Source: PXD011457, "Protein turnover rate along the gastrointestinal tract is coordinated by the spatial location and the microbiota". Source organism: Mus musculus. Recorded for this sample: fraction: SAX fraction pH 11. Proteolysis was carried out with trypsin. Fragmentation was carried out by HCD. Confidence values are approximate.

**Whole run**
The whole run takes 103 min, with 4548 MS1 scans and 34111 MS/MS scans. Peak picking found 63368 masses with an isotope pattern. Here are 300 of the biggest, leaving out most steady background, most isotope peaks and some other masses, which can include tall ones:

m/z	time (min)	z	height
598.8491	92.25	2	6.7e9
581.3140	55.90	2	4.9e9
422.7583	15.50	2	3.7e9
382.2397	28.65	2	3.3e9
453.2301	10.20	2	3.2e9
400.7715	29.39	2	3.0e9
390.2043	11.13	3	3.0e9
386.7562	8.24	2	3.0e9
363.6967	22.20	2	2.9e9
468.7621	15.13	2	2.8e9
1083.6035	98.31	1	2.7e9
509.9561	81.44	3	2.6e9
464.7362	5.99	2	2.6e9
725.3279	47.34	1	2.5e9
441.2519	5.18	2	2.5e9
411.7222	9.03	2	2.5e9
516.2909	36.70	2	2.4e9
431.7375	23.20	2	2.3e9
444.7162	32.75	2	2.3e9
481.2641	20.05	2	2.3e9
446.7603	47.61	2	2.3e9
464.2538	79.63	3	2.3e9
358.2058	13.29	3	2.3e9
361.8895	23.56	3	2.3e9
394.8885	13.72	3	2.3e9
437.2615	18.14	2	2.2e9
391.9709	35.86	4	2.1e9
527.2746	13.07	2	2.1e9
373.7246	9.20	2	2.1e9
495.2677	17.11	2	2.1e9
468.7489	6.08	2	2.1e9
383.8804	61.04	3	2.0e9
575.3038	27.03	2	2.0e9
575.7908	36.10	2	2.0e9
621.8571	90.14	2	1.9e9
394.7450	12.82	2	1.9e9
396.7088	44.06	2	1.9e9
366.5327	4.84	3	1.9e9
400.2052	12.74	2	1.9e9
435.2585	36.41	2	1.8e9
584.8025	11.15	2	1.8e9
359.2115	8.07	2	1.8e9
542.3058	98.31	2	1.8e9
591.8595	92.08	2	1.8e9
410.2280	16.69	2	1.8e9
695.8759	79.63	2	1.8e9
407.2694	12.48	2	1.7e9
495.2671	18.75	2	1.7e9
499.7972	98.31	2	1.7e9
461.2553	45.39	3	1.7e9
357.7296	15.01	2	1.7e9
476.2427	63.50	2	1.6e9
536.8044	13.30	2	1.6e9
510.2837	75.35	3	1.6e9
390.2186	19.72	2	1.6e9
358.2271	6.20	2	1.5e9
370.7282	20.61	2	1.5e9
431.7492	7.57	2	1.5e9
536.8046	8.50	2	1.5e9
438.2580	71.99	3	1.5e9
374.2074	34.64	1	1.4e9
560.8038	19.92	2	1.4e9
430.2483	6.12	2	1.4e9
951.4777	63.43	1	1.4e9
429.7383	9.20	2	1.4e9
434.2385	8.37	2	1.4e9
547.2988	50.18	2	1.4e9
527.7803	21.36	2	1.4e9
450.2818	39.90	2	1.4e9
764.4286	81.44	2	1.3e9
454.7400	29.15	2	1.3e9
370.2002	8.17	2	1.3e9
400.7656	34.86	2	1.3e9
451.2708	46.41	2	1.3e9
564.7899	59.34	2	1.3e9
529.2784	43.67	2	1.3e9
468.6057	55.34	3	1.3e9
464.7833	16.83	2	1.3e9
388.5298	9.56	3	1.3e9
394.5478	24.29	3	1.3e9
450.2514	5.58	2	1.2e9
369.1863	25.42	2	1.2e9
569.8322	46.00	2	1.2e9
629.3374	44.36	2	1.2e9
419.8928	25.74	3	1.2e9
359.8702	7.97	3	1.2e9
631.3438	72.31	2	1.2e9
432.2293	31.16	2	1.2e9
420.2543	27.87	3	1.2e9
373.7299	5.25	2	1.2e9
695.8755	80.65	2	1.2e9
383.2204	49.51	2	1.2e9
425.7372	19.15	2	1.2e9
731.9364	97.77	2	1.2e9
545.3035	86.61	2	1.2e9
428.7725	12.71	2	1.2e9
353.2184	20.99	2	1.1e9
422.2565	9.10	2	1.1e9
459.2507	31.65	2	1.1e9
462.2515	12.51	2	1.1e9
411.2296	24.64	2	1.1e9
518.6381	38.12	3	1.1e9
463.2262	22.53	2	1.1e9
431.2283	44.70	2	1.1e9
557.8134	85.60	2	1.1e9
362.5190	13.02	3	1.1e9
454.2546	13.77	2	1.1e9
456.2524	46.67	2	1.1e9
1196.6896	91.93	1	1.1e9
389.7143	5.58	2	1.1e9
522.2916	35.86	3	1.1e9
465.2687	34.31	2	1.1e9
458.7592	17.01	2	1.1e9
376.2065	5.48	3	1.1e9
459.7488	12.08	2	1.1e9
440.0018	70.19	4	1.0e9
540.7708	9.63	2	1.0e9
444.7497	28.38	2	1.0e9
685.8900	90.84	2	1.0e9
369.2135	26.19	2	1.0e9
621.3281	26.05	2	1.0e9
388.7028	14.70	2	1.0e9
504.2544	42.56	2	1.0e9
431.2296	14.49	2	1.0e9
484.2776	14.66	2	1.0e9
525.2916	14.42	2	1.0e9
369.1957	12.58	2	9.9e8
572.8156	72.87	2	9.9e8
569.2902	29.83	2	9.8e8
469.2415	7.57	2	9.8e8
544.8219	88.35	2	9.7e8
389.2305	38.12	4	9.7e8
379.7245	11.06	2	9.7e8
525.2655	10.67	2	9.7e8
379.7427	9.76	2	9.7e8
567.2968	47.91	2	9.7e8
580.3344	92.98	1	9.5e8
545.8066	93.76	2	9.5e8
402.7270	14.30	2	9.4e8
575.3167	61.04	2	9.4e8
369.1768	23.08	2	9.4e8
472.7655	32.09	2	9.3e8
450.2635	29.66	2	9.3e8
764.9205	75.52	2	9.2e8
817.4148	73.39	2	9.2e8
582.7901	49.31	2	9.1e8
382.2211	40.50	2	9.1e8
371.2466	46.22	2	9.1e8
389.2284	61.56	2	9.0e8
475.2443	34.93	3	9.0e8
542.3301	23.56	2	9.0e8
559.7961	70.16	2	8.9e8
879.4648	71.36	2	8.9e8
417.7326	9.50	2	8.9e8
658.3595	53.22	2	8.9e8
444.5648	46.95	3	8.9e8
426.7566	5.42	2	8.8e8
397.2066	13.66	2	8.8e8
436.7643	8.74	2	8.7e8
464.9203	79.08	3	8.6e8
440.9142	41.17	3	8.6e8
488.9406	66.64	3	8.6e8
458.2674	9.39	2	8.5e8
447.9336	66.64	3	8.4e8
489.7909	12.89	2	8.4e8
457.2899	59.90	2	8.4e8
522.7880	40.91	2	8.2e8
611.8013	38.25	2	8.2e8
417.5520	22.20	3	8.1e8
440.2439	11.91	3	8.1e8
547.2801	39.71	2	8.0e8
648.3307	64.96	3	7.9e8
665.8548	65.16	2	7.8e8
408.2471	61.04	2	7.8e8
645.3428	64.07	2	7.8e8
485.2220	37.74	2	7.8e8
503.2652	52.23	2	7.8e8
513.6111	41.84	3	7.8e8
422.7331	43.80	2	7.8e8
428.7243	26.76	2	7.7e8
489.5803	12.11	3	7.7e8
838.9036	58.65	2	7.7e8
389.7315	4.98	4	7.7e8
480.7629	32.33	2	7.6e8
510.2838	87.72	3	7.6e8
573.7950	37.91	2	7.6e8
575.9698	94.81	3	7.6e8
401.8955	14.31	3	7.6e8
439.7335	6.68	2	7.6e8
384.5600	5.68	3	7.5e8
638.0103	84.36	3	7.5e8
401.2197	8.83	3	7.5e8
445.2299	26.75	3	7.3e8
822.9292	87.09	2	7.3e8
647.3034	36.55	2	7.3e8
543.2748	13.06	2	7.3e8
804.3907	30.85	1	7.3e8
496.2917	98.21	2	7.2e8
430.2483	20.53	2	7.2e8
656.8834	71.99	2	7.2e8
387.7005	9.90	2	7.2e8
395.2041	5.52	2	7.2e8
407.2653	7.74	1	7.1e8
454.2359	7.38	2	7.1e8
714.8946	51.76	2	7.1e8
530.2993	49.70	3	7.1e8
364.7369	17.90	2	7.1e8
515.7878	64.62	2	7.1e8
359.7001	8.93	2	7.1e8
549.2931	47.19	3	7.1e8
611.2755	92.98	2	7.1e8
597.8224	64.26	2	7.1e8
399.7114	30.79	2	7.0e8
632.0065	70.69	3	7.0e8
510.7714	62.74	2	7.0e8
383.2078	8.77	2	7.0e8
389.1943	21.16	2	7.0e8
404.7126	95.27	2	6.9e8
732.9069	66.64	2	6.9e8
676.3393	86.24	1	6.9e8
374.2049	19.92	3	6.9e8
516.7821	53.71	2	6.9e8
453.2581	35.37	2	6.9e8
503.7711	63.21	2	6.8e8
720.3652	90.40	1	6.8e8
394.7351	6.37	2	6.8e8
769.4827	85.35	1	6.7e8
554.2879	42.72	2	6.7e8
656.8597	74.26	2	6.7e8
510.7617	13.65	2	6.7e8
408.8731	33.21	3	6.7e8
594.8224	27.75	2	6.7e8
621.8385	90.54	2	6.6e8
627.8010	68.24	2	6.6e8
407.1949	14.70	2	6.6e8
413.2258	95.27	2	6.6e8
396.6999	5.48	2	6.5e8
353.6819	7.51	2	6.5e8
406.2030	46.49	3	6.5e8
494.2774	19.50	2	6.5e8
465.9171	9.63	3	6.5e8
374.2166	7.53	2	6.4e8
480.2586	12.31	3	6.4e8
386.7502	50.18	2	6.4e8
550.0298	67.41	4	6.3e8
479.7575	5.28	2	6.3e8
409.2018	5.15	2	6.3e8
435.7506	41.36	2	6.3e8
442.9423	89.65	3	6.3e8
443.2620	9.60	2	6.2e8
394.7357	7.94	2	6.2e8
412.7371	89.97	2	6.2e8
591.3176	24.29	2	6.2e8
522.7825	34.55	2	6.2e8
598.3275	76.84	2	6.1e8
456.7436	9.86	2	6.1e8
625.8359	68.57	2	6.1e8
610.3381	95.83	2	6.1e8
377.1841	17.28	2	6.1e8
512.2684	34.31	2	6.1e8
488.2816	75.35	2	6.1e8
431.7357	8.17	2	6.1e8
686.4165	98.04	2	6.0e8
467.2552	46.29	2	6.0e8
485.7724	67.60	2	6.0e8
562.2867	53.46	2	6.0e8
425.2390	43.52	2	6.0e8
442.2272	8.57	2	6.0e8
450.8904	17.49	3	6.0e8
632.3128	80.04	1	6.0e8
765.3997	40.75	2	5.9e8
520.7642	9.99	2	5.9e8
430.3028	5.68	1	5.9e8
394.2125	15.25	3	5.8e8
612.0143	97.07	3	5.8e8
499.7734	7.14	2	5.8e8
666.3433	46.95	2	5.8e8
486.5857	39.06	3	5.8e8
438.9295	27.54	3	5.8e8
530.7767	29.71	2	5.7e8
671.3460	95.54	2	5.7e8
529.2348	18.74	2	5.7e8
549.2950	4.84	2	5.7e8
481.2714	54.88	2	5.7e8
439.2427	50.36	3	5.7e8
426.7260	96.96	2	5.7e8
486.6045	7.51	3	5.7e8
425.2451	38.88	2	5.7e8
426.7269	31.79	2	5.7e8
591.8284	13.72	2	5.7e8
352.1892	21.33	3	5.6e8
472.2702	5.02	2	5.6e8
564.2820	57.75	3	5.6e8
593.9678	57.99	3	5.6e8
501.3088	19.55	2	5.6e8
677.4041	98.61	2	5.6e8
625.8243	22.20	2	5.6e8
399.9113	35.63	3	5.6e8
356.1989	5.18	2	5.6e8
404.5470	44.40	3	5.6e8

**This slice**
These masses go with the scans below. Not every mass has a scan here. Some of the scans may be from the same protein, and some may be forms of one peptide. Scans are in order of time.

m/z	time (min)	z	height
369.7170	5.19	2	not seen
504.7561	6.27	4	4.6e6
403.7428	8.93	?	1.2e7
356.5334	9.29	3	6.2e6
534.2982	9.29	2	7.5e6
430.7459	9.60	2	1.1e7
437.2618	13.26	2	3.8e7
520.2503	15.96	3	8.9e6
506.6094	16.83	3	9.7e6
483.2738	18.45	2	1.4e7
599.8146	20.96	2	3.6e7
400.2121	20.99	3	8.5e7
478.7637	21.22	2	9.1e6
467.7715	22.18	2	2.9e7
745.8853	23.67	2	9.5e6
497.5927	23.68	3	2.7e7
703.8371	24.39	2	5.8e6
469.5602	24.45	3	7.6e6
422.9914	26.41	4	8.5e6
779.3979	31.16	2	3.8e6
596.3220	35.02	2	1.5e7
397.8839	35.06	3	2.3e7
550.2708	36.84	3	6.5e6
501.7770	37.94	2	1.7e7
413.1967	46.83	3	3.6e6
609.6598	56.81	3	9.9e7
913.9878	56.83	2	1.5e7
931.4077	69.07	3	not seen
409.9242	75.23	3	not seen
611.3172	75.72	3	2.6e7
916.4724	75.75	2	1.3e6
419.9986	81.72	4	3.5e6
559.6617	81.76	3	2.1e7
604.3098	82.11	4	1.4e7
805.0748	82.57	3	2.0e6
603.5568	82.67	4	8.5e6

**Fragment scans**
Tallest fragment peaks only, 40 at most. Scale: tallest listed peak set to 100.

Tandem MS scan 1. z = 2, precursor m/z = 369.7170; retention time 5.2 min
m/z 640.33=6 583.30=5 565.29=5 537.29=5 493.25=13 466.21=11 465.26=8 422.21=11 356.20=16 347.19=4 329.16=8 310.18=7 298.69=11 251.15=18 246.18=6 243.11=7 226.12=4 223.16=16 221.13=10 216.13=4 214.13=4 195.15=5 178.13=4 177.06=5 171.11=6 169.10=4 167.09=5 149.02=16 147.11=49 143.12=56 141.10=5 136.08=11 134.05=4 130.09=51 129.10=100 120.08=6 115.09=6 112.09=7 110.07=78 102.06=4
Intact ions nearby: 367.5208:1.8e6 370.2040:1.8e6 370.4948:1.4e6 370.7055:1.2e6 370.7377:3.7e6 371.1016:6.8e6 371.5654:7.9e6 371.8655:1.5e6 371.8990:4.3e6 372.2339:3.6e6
Proposed peptide: HLGNAVK
Chance of being right: 99%
From: tRNA (guanine(27)-N(2))-dimethyltransferase (Trmt1l, A2RSY6)
Assignments:
129.10: y1-H2O
110.07: Imm-H
143.12: LG-CO internal
130.09: y1-NH3
147.11: y1
251.15: b2
223.16: a2
493.25: b5
422.21: b4
465.26: a5
243.11: GNA internal
171.11: LG internal
246.18: y2
216.13: y4 2+

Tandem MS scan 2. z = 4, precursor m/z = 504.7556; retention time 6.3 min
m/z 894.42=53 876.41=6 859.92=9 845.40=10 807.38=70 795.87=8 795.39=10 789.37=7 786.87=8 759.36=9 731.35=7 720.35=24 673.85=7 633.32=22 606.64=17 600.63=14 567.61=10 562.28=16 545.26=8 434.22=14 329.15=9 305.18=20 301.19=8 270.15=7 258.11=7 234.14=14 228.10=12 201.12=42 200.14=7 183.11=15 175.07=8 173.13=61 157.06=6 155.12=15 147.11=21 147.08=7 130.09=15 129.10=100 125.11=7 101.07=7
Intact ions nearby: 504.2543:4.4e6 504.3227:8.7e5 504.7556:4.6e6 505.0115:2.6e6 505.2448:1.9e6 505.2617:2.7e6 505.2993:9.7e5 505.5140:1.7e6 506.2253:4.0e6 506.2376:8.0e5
Proposed peptide: unassigned

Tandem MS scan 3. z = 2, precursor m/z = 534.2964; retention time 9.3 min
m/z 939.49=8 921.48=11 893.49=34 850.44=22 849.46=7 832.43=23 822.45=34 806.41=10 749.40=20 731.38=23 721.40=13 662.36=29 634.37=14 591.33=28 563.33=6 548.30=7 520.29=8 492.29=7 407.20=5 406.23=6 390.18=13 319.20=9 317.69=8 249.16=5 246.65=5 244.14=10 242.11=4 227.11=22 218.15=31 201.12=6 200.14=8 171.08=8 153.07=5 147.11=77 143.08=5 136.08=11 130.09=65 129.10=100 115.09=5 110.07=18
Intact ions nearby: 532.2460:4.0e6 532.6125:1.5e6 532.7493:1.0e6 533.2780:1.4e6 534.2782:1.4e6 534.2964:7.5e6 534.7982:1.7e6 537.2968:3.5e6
Proposed peptide: SRYIAASTAK
Chance of being right: 99%
From: tRNA (guanine(27)-N(2))-dimethyltransferase (Trmt1l, A2RSY6)
Assignments:
129.10: y1-H2O
147.11: y1
130.09: y1-NH3
893.49: a9
822.45: a8
218.15: y2
662.36: b6
591.33: b5
832.43: b8-H2O
731.38: b7-H2O
227.11: b2-NH3
850.44: b8
749.40: b7
634.37: a6
721.40: a7
390.18: b3-NH3
136.08: Imm-Y
921.48: b9
244.14: b2
319.20: y3
520.29: b4
200.14: y2-H2O
492.29: a4
548.30: y6
563.33: a5
406.23: y4
201.12: y2-NH3
115.09: AA-CO internal
143.08: AA internal
407.20: b3

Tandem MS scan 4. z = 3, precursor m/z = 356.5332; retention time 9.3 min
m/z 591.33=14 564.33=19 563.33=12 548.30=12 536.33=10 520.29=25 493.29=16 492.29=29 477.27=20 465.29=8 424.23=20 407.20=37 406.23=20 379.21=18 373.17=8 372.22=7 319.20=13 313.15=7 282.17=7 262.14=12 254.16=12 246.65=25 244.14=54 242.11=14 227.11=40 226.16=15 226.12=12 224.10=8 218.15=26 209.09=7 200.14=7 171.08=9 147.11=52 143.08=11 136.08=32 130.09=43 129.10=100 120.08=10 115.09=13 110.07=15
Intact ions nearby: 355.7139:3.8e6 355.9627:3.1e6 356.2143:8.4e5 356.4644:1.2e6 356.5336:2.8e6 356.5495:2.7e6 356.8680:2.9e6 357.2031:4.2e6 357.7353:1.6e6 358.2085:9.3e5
Same neutral mass as scan 3, in a different charge state and at about the same time. Recurring here: scan 3's b3, b4, b5, y1, y2, y3, y4 and y6.
Proposed peptide: SRYIAASTAK
Chance of being right: 99%
From: tRNA (guanine(27)-N(2))-dimethyltransferase (Trmt1l, A2RSY6)
Assignments:
129.10: y1-H2O
244.14: b2
147.11: y1
130.09: y1-NH3
227.11: b2-NH3
407.20: b3
136.08: Imm-Y
492.29: a4
218.15: y2
520.29: b4
406.23: y4
477.27: y5
379.21: a3
591.33: b5
319.20: y3
115.09: AA-CO internal
563.33: a5
548.30: y6
143.08: AA internal
200.14: y2-H2O

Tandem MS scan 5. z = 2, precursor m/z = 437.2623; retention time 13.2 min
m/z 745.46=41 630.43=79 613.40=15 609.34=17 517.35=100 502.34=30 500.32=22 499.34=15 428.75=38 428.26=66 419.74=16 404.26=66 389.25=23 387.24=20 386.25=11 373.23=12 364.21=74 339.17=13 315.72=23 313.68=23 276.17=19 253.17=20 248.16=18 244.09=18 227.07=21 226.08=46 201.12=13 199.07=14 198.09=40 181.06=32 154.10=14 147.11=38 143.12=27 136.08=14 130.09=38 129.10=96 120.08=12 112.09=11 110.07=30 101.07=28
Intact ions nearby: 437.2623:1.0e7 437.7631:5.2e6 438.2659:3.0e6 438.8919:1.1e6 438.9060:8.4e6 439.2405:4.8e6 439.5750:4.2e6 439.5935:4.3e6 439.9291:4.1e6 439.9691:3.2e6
Proposed peptide: QDLLRTK
Chance of being right: 99%
From: SEC14-like protein 2 (Sec14l2, Q99J08)
Assignments:
517.35: y4
129.10: y1-H2O
630.43: y5
364.21: b6 2+
428.26: prec-H2O 2+
404.26: y3
226.08: b2-H2O
745.46: y6
428.75: prec-NH3 2+
147.11: y1
130.09: y1-NH3
101.07: a1
313.68: b5 2+
315.72: y5 2+
500.32: y4-NH3
227.07: b2-NH3
387.24: y3-NH3
248.16: y2
244.09: b2
609.34: b5-NH3
613.40: y5-NH3
499.34: y4-H2O
339.17: b3-H2O
373.23: y6 2+
112.09: Imm-R-NH3
386.25: y3-H2O

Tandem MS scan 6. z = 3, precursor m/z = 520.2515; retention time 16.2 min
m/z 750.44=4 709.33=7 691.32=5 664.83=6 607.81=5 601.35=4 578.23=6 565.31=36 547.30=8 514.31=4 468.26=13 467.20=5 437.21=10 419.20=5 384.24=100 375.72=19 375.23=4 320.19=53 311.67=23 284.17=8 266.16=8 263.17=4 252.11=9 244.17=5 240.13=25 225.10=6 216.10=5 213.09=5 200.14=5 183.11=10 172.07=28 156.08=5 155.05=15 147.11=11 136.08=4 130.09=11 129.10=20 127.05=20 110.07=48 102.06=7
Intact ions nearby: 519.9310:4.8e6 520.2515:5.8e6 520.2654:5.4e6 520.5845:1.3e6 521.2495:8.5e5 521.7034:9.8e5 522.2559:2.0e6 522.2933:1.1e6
Proposed peptide: (ac)-STNNMSDPRRPNK
Chance of being right: 90%
From: PAT complex subunit Asterix (Wdr83os, Q6ZWX0)
Assignments:
384.24: y6 2+
129.10: y1-H2O
375.72: y6-NH3 2+
147.11: y1
130.09: y1-NH3
102.06: a1
664.83: y11 2+
607.81: y10 2+
213.09: b2-H2O
750.44: y6-NH3
514.31: y4

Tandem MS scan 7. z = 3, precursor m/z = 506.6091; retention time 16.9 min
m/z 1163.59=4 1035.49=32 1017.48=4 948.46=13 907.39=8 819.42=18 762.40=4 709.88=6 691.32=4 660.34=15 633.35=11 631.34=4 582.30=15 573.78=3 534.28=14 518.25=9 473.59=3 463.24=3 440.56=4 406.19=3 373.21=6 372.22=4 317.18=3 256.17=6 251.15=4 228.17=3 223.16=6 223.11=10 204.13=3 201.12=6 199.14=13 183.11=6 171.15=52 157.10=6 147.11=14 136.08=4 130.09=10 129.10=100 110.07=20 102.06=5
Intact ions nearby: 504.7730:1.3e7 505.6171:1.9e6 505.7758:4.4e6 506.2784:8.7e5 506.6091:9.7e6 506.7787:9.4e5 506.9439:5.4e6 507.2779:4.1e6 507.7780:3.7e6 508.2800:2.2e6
Proposed peptide: VVGVKSEGEVARC(cam)K
Chance of being right: 99%
From: Rab GDP dissociation inhibitor alpha (Gdi1, P50396)
Assignments:
129.10: y1-H2O
171.15: a2
1035.49: y9
819.42: y7
660.34: y12 2+
582.30: y10 2+
147.11: y1
534.28: y4
948.46: y8
199.14: b2
633.35: y5
130.09: y1-NH3
518.25: y9 2+
256.17: b3
709.88: y13 2+
157.10: VG internal
102.06: Imm-E
1017.48: y9-H2O
440.56: y12 3+
762.40: y6
372.22: GVKS internal
1163.59: y10
317.18: y5 2+
573.78: y10-NH3 2+
473.59: y13 3+
463.24: y3
228.17: a3

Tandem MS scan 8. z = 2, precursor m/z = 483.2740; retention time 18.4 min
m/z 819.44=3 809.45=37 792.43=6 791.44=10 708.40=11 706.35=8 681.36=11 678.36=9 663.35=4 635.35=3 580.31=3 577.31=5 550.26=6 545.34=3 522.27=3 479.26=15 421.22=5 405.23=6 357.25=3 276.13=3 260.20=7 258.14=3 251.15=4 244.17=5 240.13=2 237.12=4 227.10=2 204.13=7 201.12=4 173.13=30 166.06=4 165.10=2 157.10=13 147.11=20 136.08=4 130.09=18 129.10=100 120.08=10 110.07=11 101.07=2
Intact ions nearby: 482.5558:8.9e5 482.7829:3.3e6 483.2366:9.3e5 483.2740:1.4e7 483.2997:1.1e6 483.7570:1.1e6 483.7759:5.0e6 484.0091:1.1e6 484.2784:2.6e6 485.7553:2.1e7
Proposed peptide: GVTYRELK
Chance of being right: 99%
From: Thiosulfate sulfurtransferase/rhodanese-like domain-containing protein 3 (Tstd3, Q9D0B5)
Assignments:
129.10: a2
809.45: y6
173.13: VT-CO internal
147.11: y1
130.09: y1-NH3
157.10: b2
708.40: y5
791.44: y6-H2O
678.36: a6
706.35: b6
260.20: y2
550.26: TYRE internal
792.43: y6-NH3
405.23: y6 2+
577.31: b5
421.22: TYR internal
136.08: Imm-Y
201.12: VT internal
545.34: y4
819.44: b7
258.14: b3
240.13: b3-H2O

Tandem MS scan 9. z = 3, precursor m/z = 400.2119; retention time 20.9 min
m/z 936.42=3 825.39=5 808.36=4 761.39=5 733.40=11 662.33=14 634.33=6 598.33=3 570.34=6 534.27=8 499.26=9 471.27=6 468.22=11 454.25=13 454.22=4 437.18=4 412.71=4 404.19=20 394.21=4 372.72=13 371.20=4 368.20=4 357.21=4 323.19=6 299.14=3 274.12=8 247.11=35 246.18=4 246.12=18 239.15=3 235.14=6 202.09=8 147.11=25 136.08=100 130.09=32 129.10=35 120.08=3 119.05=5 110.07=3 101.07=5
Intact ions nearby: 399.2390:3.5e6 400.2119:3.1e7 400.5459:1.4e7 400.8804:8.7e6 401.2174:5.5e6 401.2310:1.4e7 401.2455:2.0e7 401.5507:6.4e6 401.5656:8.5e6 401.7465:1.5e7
Proposed peptide: QYYVRDQVK
Chance of being right: 99%
From: SEC14-like protein 2 (Sec14l2, Q99J08)
Assignments:
136.08: Imm-Y
129.10: y1-H2O
130.09: y1-NH3
147.11: y1
404.19: b6-H2O 2+
454.25: y7 2+
372.72: y6 2+
468.22: b7-H2O 2+
499.26: VRDQ internal
534.27: YVRD internal
274.12: b2-H2O
323.19: y5 2+
101.07: a1
825.39: b6
394.21: prec-H2O 3+
808.36: b6-NH3
371.20: VRD internal
246.18: y2
437.18: b3-H2O
357.21: y3-NH3
936.42: b7-NH3

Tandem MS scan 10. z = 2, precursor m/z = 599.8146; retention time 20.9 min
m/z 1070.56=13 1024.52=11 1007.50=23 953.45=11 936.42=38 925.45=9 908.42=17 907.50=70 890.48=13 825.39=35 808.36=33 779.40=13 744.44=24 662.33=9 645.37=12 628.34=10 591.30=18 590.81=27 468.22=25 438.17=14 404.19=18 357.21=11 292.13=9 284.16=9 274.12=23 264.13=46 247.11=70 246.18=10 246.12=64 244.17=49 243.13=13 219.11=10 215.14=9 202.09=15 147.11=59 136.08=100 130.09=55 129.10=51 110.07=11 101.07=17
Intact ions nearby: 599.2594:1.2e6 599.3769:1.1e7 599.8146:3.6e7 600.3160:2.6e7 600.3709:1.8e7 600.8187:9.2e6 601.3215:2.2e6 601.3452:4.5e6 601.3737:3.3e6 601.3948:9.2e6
The same neutral mass as scan 9, at another charge and at about the same time. The peaks in common include scan 9's b6, y1 and y2.
Proposed peptide: QYYVRDQVK
Chance of being right: 99%
From: SEC14-like protein 2 (Sec14l2, Q99J08)
Assignments:
136.08: Imm-Y
907.50: y7
147.11: y1
130.09: y1-NH3
129.10: y1-H2O
264.13: a2
936.42: b7-NH3
825.39: b6
808.36: b6-NH3
590.81: prec-H2O 2+
468.22: b7-H2O 2+
744.44: y6
274.12: b2-H2O
591.30: prec-NH3 2+
404.19: b6-H2O 2+
101.07: a1
438.17: b3-NH3
1070.56: y8
890.48: y7-NH3
645.37: y5
357.21: y3-NH3
953.45: b7
628.34: y5-NH3
246.18: y2
925.45: a7
292.13: b2

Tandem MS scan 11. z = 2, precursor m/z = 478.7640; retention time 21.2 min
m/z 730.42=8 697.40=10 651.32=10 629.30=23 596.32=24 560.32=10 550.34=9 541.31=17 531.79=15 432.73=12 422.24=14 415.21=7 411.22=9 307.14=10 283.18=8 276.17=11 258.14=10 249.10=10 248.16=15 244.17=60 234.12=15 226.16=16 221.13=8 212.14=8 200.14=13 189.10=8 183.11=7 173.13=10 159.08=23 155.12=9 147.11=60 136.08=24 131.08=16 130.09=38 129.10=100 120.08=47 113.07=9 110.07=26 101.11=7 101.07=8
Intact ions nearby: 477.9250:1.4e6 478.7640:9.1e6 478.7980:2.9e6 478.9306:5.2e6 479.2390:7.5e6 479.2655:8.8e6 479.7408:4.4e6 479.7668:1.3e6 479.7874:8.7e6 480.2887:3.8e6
Proposed peptide: TGTFKFQK
Chance of being right: 99%
From: Long-chain fatty acid transport protein 4 (Slc27a4, Q91VE0)
Assignments:
129.10: y1-H2O
147.11: y1
120.08: Imm-F
130.09: y1-NH3
159.08: b2
131.08: a2
422.24: y3
697.40: y5
258.14: y2-NH3
550.34: y4
101.07: Imm-Q
101.11: Imm-K

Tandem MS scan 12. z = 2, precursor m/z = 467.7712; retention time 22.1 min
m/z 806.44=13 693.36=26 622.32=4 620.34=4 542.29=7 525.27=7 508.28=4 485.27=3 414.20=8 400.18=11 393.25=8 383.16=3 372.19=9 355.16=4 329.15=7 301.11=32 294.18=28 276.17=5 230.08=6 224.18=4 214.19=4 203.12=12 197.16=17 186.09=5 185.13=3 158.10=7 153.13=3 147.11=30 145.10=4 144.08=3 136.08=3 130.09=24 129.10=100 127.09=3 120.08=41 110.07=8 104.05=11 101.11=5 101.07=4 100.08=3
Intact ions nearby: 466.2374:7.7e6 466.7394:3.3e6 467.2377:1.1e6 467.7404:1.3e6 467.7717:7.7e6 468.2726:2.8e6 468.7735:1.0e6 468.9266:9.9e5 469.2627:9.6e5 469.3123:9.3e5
Proposed peptide: KIANDVFK
Chance of being right: 99%
From: Long-chain fatty acid transport protein 4 (Slc27a4, Q91VE0)
Assignments:
129.10: y1-H2O
120.08: Imm-F
301.11: AND internal
147.11: y1
294.18: y2
693.36: y6
130.09: y1-NH3
806.44: y7
400.18: ANDV internal
393.25: y3
414.20: IAND internal
329.15: NDV internal
525.27: b5-NH3
542.29: b5
230.08: ND internal
276.17: y2-H2O
101.11: a1
186.09: AN internal
622.32: y5
224.18: b2-H2O
508.28: y4
214.19: a2
185.13: IA internal

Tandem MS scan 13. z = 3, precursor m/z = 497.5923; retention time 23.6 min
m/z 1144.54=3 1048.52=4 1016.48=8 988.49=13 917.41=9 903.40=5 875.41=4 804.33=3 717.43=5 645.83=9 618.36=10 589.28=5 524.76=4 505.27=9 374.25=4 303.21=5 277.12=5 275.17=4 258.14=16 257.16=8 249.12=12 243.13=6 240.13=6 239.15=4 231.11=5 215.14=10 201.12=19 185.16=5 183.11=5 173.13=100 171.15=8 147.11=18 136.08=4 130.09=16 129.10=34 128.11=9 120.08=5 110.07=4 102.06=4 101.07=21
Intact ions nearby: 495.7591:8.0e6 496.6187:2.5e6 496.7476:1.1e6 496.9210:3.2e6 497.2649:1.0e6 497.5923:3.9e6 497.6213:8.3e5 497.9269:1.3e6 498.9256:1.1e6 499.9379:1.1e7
Proposed peptide: TVIETC(cam)REAGVQK
Chance of being right: 90%
From: Sterol-4-alpha-carboxylate 3-dehydrogenase, decarboxylating (Nsdhl, Q9R1J0)
Assignments:
173.13: a2
129.10: y1-H2O
101.07: Imm-Q
201.12: b2
147.11: y1
258.14: y2-NH3
130.09: y1-NH3
215.14: IE-CO internal
645.83: y11 2+
257.16: y2-H2O
243.13: IE internal
183.11: b2-H2O
589.28: y10 2+
275.17: y2
102.06: Imm-E
1048.52: y9
524.76: y9 2+

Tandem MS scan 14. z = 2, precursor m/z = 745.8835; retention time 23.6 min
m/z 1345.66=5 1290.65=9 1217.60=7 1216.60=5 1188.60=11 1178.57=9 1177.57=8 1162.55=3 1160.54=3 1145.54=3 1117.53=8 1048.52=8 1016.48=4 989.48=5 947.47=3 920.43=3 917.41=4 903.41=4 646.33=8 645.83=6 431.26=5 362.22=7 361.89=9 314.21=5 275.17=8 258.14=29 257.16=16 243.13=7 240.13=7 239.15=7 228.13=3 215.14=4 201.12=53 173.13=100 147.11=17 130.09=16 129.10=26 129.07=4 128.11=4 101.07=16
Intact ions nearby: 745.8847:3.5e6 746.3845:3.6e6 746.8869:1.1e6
Same neutral mass as scan 13, in a different charge state and at about the same time. Shared peaks include that scan's b2, y1, y2, y9 and y11 2+.
Proposed peptide: TVIETC(cam)REAGVQK
Chance of being right: 99%
From: Sterol-4-alpha-carboxylate 3-dehydrogenase, decarboxylating (Nsdhl, Q9R1J0)
Assignments:
173.13: a2
201.12: b2
258.14: y2-NH3
129.10: y1-H2O
147.11: y1
101.07: Imm-Q
130.09: y1-NH3
257.16: y2-H2O
1188.60: a11
1290.65: y11
1178.57: y10 iso1
1177.57: y10
1048.52: y9
1117.53: b10
275.17: y2
646.33: y11 2+ iso1
1217.60: b11 iso1
243.13: IE internal
645.83: y11 2+
431.26: y4
989.48: b8
1216.60: b11
314.21: b3
215.14: IE-CO internal
129.07: AG internal
947.47: y8
1160.54: y10-NH3
228.13: VQ internal

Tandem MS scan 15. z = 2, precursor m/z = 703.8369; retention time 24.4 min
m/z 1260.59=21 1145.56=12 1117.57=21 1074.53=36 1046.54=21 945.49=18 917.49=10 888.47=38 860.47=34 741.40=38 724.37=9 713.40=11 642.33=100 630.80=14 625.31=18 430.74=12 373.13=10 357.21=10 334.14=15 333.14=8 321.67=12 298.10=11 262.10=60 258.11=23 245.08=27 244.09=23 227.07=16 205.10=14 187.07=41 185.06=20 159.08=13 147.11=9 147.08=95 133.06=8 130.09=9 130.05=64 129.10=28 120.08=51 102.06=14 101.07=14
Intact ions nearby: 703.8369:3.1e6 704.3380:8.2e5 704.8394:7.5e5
Proposed peptide: RKQNDVFGEADQ
Chance of being right: 99%
From: Rab GDP dissociation inhibitor alpha (Gdi1, P50396)
Assignments:
642.33: b5
147.08: y1
130.05: y1-NH3
262.10: y2
120.08: Imm-F
187.07: GE internal
888.47: b7
741.40: b6
1074.53: b9
860.47: a7
245.08: y2-NH3
258.11: GEA internal
244.09: y2-H2O
1260.59: b11
1046.54: a9
1117.57: a10
625.31: b5-NH3
945.49: b8
334.14: FGE internal
630.80: b11 2+
101.07: Imm-Q
205.10: FG internal
102.06: Imm-E
159.08: GE-CO internal
1145.56: b10
713.40: a6
373.13: GEAD internal
917.49: a8
724.37: b6-NH3
333.14: y3

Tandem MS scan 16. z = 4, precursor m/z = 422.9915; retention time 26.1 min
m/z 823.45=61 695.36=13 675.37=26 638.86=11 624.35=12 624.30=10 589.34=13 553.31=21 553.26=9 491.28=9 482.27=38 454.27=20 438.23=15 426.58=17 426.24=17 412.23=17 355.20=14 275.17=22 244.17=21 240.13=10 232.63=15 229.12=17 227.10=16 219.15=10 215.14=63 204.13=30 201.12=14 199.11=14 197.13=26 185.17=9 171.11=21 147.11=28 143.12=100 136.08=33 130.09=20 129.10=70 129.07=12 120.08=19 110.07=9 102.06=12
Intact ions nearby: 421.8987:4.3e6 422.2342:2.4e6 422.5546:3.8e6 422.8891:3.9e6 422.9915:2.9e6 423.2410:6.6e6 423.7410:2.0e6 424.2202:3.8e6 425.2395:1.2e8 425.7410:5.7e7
Proposed peptide: AVEIPEKVPHSQARK
Chance of being right: 90%
From: sn-1-specific diacylglycerol lipase ABHD11 (Abhd11, Q8K4F5)
Assignments:
143.12: a2
129.10: y1-H2O
823.45: y7
147.11: y1
171.11: b2
454.27: PEKV internal
130.09: y1-NH3
426.24: y11 3+
426.58: y11 3+ iso1
412.23: y7 2+
355.20: PEK internal
589.34: y5
102.06: Imm-E
638.86: y11 2+
110.07: Imm-H

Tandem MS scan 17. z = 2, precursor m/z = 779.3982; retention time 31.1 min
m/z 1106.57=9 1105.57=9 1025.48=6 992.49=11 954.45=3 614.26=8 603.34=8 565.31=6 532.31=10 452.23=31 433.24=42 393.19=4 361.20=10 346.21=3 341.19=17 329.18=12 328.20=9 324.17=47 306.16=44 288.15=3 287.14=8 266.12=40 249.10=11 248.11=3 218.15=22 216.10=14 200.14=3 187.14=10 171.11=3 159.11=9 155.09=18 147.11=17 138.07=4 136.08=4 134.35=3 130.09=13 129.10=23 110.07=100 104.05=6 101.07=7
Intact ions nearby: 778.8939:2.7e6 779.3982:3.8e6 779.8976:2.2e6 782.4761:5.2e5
Proposed peptide: unassigned

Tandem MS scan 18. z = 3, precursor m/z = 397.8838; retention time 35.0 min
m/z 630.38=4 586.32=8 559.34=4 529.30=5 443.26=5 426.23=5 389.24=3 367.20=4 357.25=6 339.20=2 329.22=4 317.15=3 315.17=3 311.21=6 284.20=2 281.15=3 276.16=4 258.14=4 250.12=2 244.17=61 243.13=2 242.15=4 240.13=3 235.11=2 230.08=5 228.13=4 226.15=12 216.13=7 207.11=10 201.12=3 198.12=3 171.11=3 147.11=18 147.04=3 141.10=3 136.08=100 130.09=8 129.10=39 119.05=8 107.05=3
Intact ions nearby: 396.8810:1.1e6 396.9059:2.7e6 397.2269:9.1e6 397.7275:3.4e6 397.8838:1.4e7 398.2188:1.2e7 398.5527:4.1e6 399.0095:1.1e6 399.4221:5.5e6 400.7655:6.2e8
Proposed peptide: SKINYGGDIPK
Chance of being right: 99%
From: SEC14-like protein 2 (Sec14l2, Q99J08)
Assignments:
136.08: Imm-Y
244.17: y2
129.10: y1-H2O
147.11: y1
226.15: y2-H2O
130.09: y1-NH3
586.32: y6
216.13: b2
311.21: b3-H2O
357.25: y3
443.26: b4
529.30: y5
426.23: b4-NH3
230.08: GGD internal
228.13: IN internal
329.22: b3
198.12: b2-H2O

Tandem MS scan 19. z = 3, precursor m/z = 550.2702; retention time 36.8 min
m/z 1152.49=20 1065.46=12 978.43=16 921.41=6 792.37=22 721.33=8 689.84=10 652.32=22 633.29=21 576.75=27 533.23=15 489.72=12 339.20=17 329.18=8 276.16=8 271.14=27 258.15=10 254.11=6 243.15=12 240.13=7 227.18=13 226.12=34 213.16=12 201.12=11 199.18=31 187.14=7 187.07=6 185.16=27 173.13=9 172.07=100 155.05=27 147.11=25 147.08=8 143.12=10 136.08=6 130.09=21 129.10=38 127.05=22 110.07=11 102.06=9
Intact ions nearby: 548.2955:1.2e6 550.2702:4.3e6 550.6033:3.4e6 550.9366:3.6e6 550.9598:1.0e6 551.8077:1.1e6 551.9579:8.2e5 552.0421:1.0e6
Proposed peptide: GNVLLSSGEAC(cam)REEK
Chance of being right: 99%
From: N-alpha-acetyltransferase 10 (Naa10, Q9QY36)
Assignments:
172.07: b2
129.10: y1-H2O
199.18: LL-CO internal
271.14: b3
155.05: b2-NH3
576.75: y10 2+
185.16: VL-CO internal
147.11: y1
792.37: y6
633.29: y11 2+
130.09: y1-NH3
1152.49: y10
978.43: y8
533.23: y9 2+
227.18: LL internal
243.15: a3
1065.46: y9
213.16: VL internal
489.72: y8 2+
201.12: LS internal
689.84: y12 2+
258.15: y2-H2O
173.13: LS-CO internal
102.06: Imm-E
276.16: y2
721.33: y5
187.07: GE internal
254.11: b3-NH3
921.41: y7

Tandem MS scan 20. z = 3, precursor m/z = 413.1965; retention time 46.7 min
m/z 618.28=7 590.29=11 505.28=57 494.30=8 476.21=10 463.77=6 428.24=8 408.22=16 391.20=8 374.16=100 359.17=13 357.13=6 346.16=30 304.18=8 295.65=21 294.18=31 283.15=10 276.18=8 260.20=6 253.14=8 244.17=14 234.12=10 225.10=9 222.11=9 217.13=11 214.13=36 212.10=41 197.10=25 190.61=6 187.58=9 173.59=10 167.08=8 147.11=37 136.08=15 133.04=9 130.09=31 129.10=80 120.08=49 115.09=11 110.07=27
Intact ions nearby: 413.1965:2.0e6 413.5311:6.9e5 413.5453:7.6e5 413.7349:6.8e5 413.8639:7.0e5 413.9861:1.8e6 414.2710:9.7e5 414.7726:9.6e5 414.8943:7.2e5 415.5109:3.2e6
Proposed peptide: GRC(cam)PFDPNFK
Chance of being right: 99%
From: Semaphorin-4B (Sema4b, Q62179)
Assignments:
374.16: b3
129.10: y1-H2O
505.28: y4
120.08: Imm-F
212.10: PN internal
147.11: y1
214.13: b2
294.18: y2
130.09: y1-NH3
346.16: a3
197.10: b2-NH3
408.22: y3
359.17: PNF internal
590.29: a5
187.58: b3 2+
133.04: Imm-C(cam)
253.14: y4 2+
391.20: y3-NH3
618.28: b5
357.13: b3-NH3

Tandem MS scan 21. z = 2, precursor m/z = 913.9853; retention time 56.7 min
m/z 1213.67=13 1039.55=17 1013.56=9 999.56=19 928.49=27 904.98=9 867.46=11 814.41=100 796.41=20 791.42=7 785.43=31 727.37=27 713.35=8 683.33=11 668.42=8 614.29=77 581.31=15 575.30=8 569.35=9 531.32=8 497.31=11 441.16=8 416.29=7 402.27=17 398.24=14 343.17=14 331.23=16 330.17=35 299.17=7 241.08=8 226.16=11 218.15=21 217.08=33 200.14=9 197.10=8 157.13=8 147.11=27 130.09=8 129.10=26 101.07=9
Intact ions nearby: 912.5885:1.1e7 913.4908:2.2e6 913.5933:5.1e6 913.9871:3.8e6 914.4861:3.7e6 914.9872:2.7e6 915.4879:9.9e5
Proposed peptide: (ac)-SGRVGDLSPKQEEALAK
Chance of being right: 99%
From: SEC14-like protein 2 (Sec14l2, Q99J08)
Assignments:
814.41: b8
614.29: b6
147.11: y1
727.37: b7
129.10: y1-H2O
218.15: y2
1039.55: b10
402.27: y4
331.23: y3
343.17: b3
1213.67: y11
226.16: PK internal
683.33: PKQEEA internal
904.98: prec-H2O 2+
1013.56: y9
101.07: Imm-Q
200.14: y2-H2O
130.09: y1-NH3
531.32: y5
713.35: b13 2+
575.30: b11-H2O 2+

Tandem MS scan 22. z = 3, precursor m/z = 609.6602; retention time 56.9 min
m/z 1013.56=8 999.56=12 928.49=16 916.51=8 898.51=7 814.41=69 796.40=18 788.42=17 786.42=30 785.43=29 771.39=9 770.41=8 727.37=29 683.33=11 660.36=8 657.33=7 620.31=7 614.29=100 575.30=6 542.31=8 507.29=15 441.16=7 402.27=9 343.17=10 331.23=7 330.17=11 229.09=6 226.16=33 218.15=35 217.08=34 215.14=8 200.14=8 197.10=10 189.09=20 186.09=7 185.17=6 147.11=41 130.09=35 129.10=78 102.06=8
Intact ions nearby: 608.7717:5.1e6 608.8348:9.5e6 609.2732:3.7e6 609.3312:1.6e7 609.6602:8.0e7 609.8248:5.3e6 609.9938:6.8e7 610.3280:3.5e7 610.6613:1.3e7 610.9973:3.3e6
Same neutral mass as scan 21, at another charge and at about the same time. Recurring here: scan 21's b6, b7, b8, y1, y2, y3, y4 and y9.
Proposed peptide: (ac)-SGRVGDLSPKQEEALAK
Chance of being right: 99%
From: SEC14-like protein 2 (Sec14l2, Q99J08)
Assignments:
614.29: b6
129.10: y1-H2O
814.41: b8
147.11: y1
130.09: y1-NH3
218.15: y2
226.16: PK internal
786.42: a8
727.37: b7
796.40: b8-H2O
788.42: y7
507.29: y9 2+
683.33: PKQEEA internal
343.17: b3
771.39: y7-NH3
402.27: y4
200.14: y2-H2O
770.41: y7-H2O
660.36: y6
1013.56: y9
102.06: a1
916.51: y8
331.23: y3
575.30: b11-H2O 2+

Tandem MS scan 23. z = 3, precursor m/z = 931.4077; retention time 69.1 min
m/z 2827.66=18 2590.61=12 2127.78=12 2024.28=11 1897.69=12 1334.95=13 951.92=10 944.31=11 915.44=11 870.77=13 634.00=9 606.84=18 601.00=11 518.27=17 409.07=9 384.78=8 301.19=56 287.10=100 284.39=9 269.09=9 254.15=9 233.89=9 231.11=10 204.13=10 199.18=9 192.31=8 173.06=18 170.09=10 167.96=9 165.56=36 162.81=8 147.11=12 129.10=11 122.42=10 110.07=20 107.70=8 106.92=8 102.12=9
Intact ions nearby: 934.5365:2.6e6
Proposed peptide: DGNMVEENPYRQLPC(cam)NC(cam)HGSMPGK at M+2
Chance of being right: 35%
Next best: DGNMVEENPYRQLPC(cam)N(deam)C(cam)HGSMPGK at M+1, 15%; DGNMVEENPYRQ(deam)LPC(cam)NC(cam)HGSMPGK at M+1, 5%
The extra dalton could be deamidation or an isotope peak.
From: tRNA (guanine(27)-N(2))-dimethyltransferase (Trmt1l, A2RSY6), if the peptide is right
Assignments (top candidate):
287.10: b3
301.19: y3
110.07: Imm-H
173.06: b2
147.11: y1
129.10: y1-H2O
204.13: y2
269.09: b3-H2O

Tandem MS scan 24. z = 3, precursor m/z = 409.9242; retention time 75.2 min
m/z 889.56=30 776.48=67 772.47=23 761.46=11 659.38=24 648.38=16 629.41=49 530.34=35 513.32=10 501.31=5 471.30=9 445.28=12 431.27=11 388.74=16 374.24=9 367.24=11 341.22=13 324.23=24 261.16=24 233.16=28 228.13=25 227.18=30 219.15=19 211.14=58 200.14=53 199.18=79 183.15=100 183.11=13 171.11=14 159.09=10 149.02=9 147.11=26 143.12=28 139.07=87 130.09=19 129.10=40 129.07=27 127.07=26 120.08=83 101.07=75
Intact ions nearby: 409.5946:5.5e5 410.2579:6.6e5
Proposed peptide: GAPLLFVVRQK
Chance of being right: 99%
From: SID1 transmembrane family member 2 (Sidt2, Q8CIF6)
Assignments:
120.08: Imm-F
101.07: a2
776.48: y6
629.41: y5
129.10: y1-H2O
530.34: y4
889.56: y7
129.07: b2
147.11: y1
324.23: PLL internal
130.09: y1-NH3
388.74: y6 2+
445.28: y7 2+
367.24: y9 3+
431.27: y3
513.32: y4-NH3
471.30: PLLF internal

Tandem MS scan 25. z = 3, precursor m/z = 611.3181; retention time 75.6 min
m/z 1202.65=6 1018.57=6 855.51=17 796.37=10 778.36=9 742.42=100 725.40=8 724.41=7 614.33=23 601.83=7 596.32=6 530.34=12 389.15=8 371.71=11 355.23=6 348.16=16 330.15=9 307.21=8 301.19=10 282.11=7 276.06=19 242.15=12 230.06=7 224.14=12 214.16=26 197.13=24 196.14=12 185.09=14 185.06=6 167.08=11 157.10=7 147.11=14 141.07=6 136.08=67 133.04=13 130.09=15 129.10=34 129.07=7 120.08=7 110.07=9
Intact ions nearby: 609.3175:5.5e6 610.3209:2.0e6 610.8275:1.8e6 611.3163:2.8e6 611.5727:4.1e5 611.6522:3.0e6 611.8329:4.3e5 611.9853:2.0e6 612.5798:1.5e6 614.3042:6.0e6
Proposed peptide: QLIC(cam)DPSYIPDRVQK
Chance of being right: 99%
From: Rab GDP dissociation inhibitor alpha (Gdi1, P50396)
Assignments:
742.42: y6
136.08: Imm-Y
129.10: y1-H2O
214.16: a2
276.06: C(cam)D internal
855.51: y7
348.16: PSY internal
130.09: y1-NH3
147.11: y1
185.09: PS internal
133.04: Imm-C(cam)
530.34: y4
224.14: b2-H2O
242.15: b2
167.08: PS-H2O internal
371.71: y6 2+
796.37: b7-H2O
330.15: PSY-H2O internal
389.15: IC(cam)D internal
725.40: y6-NH3
157.10: PS-CO internal
724.41: y6-H2O
601.83: y10 2+
355.23: b3
1018.57: y8
596.32: PDRVQ internal
1202.65: y10

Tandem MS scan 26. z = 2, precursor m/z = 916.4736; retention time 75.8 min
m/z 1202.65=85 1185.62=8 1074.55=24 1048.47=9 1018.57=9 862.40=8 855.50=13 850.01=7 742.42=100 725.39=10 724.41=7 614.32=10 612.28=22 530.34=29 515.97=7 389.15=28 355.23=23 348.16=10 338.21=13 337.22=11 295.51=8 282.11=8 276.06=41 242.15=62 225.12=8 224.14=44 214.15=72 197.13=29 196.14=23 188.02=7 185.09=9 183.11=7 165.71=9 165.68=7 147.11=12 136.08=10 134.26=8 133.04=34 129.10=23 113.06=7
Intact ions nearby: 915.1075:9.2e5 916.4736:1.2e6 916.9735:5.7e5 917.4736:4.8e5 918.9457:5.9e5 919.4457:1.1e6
The same neutral mass as scan 25, in a different charge state and at about the same time. The peaks in common include scan 25's b2, b3, y1, y4, y6, y7, y8 and y10.
Proposed peptide: QLIC(cam)DPSYIPDRVQK
Chance of being right: 99%
From: Rab GDP dissociation inhibitor alpha (Gdi1, P50396)
Assignments:
742.42: y6
1202.65: y10
214.15: a2
242.15: b2
224.14: b2-H2O
276.06: C(cam)D internal
133.04: Imm-C(cam)
530.34: y4
389.15: IC(cam)D internal
355.23: b3
129.10: y1-H2O
612.28: b5-H2O
338.21: b3-NH3
855.50: y7
147.11: y1
337.22: b3-H2O
725.39: y6-NH3
136.08: Imm-Y
348.16: PSY internal
185.09: PS internal
1018.57: y8
1185.62: y10-NH3
225.12: b2-NH3
724.41: y6-H2O

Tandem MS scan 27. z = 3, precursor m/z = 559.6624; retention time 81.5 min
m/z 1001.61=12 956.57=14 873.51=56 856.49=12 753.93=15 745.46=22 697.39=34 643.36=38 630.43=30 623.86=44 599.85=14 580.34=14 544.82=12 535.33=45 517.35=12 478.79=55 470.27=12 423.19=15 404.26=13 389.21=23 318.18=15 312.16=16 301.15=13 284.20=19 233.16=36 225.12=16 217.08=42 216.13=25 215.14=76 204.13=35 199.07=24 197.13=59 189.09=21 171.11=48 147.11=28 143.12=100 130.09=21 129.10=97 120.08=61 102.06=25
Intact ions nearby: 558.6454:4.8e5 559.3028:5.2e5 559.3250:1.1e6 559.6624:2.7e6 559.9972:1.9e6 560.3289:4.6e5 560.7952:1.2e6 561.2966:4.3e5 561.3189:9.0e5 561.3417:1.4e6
Relative to scan 5, the neutral mass is about 803.46 Da heavier. The peaks in common include that scan's y1, y3, y4 and y5.
Proposed peptide: GLLFSASKQDLLRTK
Chance of being right: 99%
From: SEC14-like protein 2 (Sec14l2, Q99J08)
Assignments:
143.12: a2
129.10: y1-H2O
120.08: Imm-F
873.51: y7
171.11: b2
623.86: y11 2+
697.39: y12 2+
630.43: y5
147.11: y1
216.13: SK internal
130.09: y1-NH3
284.20: b3
753.93: y13 2+
580.34: y10 2+
404.26: y3
856.49: y7-NH3
1001.61: y8
544.82: y9 2+
517.35: y4

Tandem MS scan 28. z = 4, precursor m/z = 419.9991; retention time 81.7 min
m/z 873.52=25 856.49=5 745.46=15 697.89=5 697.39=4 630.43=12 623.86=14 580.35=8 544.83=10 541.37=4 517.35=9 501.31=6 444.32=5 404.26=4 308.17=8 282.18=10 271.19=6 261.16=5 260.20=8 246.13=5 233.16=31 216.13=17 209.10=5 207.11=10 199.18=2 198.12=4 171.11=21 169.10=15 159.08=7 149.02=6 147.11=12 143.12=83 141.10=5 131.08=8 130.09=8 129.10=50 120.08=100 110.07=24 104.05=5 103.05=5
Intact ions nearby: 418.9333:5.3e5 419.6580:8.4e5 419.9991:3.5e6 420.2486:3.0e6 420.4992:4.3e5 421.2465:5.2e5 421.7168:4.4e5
Same neutral mass as scan 27, in a different charge state and at about the same time. Shared peaks include that scan's y3, y4, y5, y7, y9 2+, y10 2+, y11 2+ and y12 2+.
Proposed peptide: GLLFSASKQDLLRTK
Chance of being right: 99%
From: SEC14-like protein 2 (Sec14l2, Q99J08)
Assignments:
120.08: Imm-F
143.12: a2
129.10: y1-H2O
233.16: LF-CO internal
873.52: y7
171.11: b2
216.13: SK internal
745.46: y6
623.86: y11 2+
630.43: y5
147.11: y1
544.83: y9 2+
517.35: y4
131.08: SA-CO internal
130.09: y1-NH3
580.35: y10 2+
159.08: SA internal
501.31: y8 2+
261.16: LF internal
856.49: y7-NH3
697.89: y12 2+ iso1
198.12: SK-H2O internal
697.39: y12 2+
404.26: y3

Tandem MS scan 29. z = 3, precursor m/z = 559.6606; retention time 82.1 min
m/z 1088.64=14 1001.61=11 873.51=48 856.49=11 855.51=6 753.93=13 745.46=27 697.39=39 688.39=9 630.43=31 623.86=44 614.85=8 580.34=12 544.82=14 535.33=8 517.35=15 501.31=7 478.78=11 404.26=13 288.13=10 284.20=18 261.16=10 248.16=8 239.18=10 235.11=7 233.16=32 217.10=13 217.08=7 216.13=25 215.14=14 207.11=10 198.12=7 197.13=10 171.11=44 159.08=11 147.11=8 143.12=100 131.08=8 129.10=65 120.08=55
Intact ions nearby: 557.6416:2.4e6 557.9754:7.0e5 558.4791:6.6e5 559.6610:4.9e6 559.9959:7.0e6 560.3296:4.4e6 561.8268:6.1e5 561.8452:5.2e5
Same precursor as scan 27. Shared peaks include that scan's y5, y7, y8, y9 2+, y10 2+, y11 2+, y12 2+ and y13 2+.
Proposed peptide: GLLFSASKQDLLRTK
Chance of being right: 99%
From: SEC14-like protein 2 (Sec14l2, Q99J08)
Assignments:
143.12: a2
129.10: y1-H2O
120.08: Imm-F
873.51: y7
171.11: b2
623.86: y11 2+
697.39: y12 2+
233.16: LF-CO internal
630.43: y5
745.46: y6
216.13: SK internal
284.20: b3
517.35: y4
544.82: y9 2+
1088.64: y9
404.26: y3
753.93: y13 2+
217.10: FS-H2O internal
580.34: y10 2+
1001.61: y8
856.49: y7-NH3
159.08: SA internal
261.16: LF internal
207.11: FS-CO internal
688.39: y12-H2O 2+
131.08: SA-CO internal
614.85: y11-H2O 2+
248.16: y2
147.11: y1
235.11: FS internal
198.12: SK-H2O internal
501.31: y8 2+
855.51: y7-H2O

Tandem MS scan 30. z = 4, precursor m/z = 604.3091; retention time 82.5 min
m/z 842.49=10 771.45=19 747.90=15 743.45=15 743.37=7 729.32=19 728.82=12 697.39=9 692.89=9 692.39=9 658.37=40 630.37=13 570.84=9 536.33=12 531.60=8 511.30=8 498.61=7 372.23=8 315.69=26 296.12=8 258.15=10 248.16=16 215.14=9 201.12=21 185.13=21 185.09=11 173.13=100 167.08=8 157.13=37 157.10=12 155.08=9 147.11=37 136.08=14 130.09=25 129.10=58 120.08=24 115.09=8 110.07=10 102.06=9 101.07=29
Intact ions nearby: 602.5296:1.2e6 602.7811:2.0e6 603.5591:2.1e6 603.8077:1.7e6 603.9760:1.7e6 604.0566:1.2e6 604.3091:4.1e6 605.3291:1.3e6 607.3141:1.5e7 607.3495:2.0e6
Proposed peptide: LAPGRSLFIPSESSYDRC(cam)VEK at M+3
Chance of being right: 60%
From: Lamina-associated polypeptide 2, isoforms alpha/zeta (Tmpo, Q61033), if the peptide is right
Assignments:
129.10: y1-H2O
658.37: PGRSLF internal
147.11: y1
157.13: a2
130.09: y1-NH3
120.08: Imm-F
185.13: b2
729.32: y12 2+ iso1
136.08: Imm-Y
728.82: y12 2+
258.15: y2-H2O
842.49: b8
102.06: Imm-E
511.30: PGRSL internal

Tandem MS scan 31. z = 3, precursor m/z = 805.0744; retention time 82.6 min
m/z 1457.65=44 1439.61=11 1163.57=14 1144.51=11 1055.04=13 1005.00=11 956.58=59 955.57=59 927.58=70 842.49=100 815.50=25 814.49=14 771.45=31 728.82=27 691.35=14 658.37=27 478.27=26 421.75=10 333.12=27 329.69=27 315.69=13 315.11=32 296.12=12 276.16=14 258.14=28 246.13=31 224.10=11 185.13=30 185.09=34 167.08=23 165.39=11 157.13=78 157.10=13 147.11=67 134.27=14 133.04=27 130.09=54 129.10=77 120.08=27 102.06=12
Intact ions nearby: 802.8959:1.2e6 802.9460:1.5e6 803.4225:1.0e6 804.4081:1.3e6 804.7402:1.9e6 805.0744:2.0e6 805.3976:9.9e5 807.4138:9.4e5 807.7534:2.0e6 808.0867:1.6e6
Proposed peptide: LAPGRSLFIPSESSYDRC(cam)VEK at M+2
Chance of being right: 90%
From: Lamina-associated polypeptide 2, isoforms alpha/zeta (Tmpo, Q61033)
Assignments:
842.49: b8
157.13: a2
129.10: y1-H2O
927.58: a9
147.11: y1
955.57: b9
956.58: b9 iso1
130.09: y1-NH3
185.09: PS internal
185.13: b2
258.14: y2-H2O
133.04: Imm-C(cam)
658.37: PGRSLF internal
120.08: Imm-F
728.82: y12 2+
815.50: a8 iso1
167.08: PS-H2O internal
276.16: y2
691.35: y5
814.49: a8
157.10: PS-CO internal
102.06: Imm-E
1439.61: y12-NH3
421.75: b8 2+

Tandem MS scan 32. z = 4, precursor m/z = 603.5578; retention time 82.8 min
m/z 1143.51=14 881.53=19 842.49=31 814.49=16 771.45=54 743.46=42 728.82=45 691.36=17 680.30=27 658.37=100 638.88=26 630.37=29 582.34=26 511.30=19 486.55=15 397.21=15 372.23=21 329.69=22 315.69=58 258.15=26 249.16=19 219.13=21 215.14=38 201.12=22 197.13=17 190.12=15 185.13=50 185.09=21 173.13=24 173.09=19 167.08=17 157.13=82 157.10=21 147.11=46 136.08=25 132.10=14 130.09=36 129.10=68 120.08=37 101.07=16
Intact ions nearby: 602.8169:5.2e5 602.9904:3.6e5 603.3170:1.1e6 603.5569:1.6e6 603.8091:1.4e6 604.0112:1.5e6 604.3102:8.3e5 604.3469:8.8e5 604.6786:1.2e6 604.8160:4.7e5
Proposed peptide: LAPGRSLFIPSESSYDRC(cam)VEK
Chance of being right: 90%
From: Lamina-associated polypeptide 2, isoforms alpha/zeta (Tmpo, Q61033)
Assignments:
658.37: PGRSLF internal
157.13: a2
129.10: y1-H2O
185.13: b2
147.11: y1
728.82: y12 2+
120.08: Imm-F
130.09: y1-NH3
842.49: b8
680.30: y11 2+
582.34: b6
258.15: y2-H2O
136.08: Imm-Y
511.30: PGRSL internal
691.36: y5
814.49: a8
1143.51: y9

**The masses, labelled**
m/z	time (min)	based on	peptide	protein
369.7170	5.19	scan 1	HLGNAVK	Trmt1l
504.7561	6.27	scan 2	no label	-
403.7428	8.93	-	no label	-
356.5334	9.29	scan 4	SRYIAASTAK	Trmt1l
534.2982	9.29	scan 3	SRYIAASTAK	Trmt1l
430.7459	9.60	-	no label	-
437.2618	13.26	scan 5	QDLLRTK	Sec14l2
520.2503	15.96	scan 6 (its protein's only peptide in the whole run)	(ac)-STNNMSDPRRPNK	Wdr83os (rests on one peptide)
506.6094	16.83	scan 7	VVGVKSEGEVARC(cam)K	Gdi1
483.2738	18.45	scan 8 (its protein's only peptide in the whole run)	GVTYRELK	Tstd3 (rests on one peptide)
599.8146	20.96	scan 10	QYYVRDQVK	Sec14l2
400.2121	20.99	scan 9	QYYVRDQVK	Sec14l2
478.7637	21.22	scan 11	TGTFKFQK	Slc27a4
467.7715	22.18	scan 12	KIANDVFK	Slc27a4
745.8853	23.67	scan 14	TVIETC(cam)REAGVQK	Nsdhl
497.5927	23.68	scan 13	TVIETC(cam)REAGVQK	Nsdhl
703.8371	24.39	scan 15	RKQNDVFGEADQ	Gdi1
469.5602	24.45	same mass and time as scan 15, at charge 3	RKQNDVFGEADQ	Gdi1
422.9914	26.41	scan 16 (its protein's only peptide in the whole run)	AVEIPEKVPHSQARK	Abhd11 (rests on one peptide)
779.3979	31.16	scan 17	no label	-
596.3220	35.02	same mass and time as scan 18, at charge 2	SKINYGGDIPK	Sec14l2
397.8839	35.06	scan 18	SKINYGGDIPK	Sec14l2
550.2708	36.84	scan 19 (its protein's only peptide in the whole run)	GNVLLSSGEAC(cam)REEK	Naa10 (rests on one peptide)
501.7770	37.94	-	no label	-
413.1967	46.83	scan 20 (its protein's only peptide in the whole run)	GRC(cam)PFDPNFK	Sema4b (rests on one peptide)
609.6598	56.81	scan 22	(ac)-SGRVGDLSPKQEEALAK	Sec14l2
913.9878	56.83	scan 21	(ac)-SGRVGDLSPKQEEALAK	Sec14l2
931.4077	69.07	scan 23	DGNMVEENPYRQLPC(cam)NC(cam)HGSMPGK at M+2 (only a guess)	Trmt1l, if the peptide is right
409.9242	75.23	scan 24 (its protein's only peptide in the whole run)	GAPLLFVVRQK	Sidt2 (rests on one peptide)
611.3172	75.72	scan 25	QLIC(cam)DPSYIPDRVQK	Gdi1
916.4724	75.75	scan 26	QLIC(cam)DPSYIPDRVQK	Gdi1
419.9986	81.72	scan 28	GLLFSASKQDLLRTK	Sec14l2
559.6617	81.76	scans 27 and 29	GLLFSASKQDLLRTK	Sec14l2
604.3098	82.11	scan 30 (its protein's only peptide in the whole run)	LAPGRSLFIPSESSYDRC(cam)VEK at M+3 (uncertain)	Tmpo, if the peptide is right (rests on one peptide)
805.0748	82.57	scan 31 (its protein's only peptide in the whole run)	LAPGRSLFIPSESSYDRC(cam)VEK at M+2	Tmpo (rests on one peptide)
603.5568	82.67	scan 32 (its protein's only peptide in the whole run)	LAPGRSLFIPSESSYDRC(cam)VEK	Tmpo (rests on one peptide)

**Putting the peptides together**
- Scans 1, 3 and 4: 2 peptides of tRNA (guanine(27)-N(2))-dimethyltransferase (Trmt1l, A2RSY6). These scans cover residues 211-220 and 293-299 of its 728 residues. Scan 23 may belong here too.
- Scans 5, 9, 10, 18, 21, 22, 27, 28 and 29: 5 peptides of SEC14-like protein 2 (Sec14l2, Q99J08). These scans cover residues 2-18, 110-124 and 256-275 of its 403 residues.
- Scans 7, 15, 25 and 26: 3 peptides of Rab GDP dissociation inhibitor alpha (Gdi1, P50396). These scans cover residues 265-293 and 436-447 of its 447 residues.
- Scans 11 and 12: 2 peptides of Long-chain fatty acid transport protein 4 (Slc27a4, Q91VE0). These scans cover residues 472-479 and 591-598 of its 643 residues.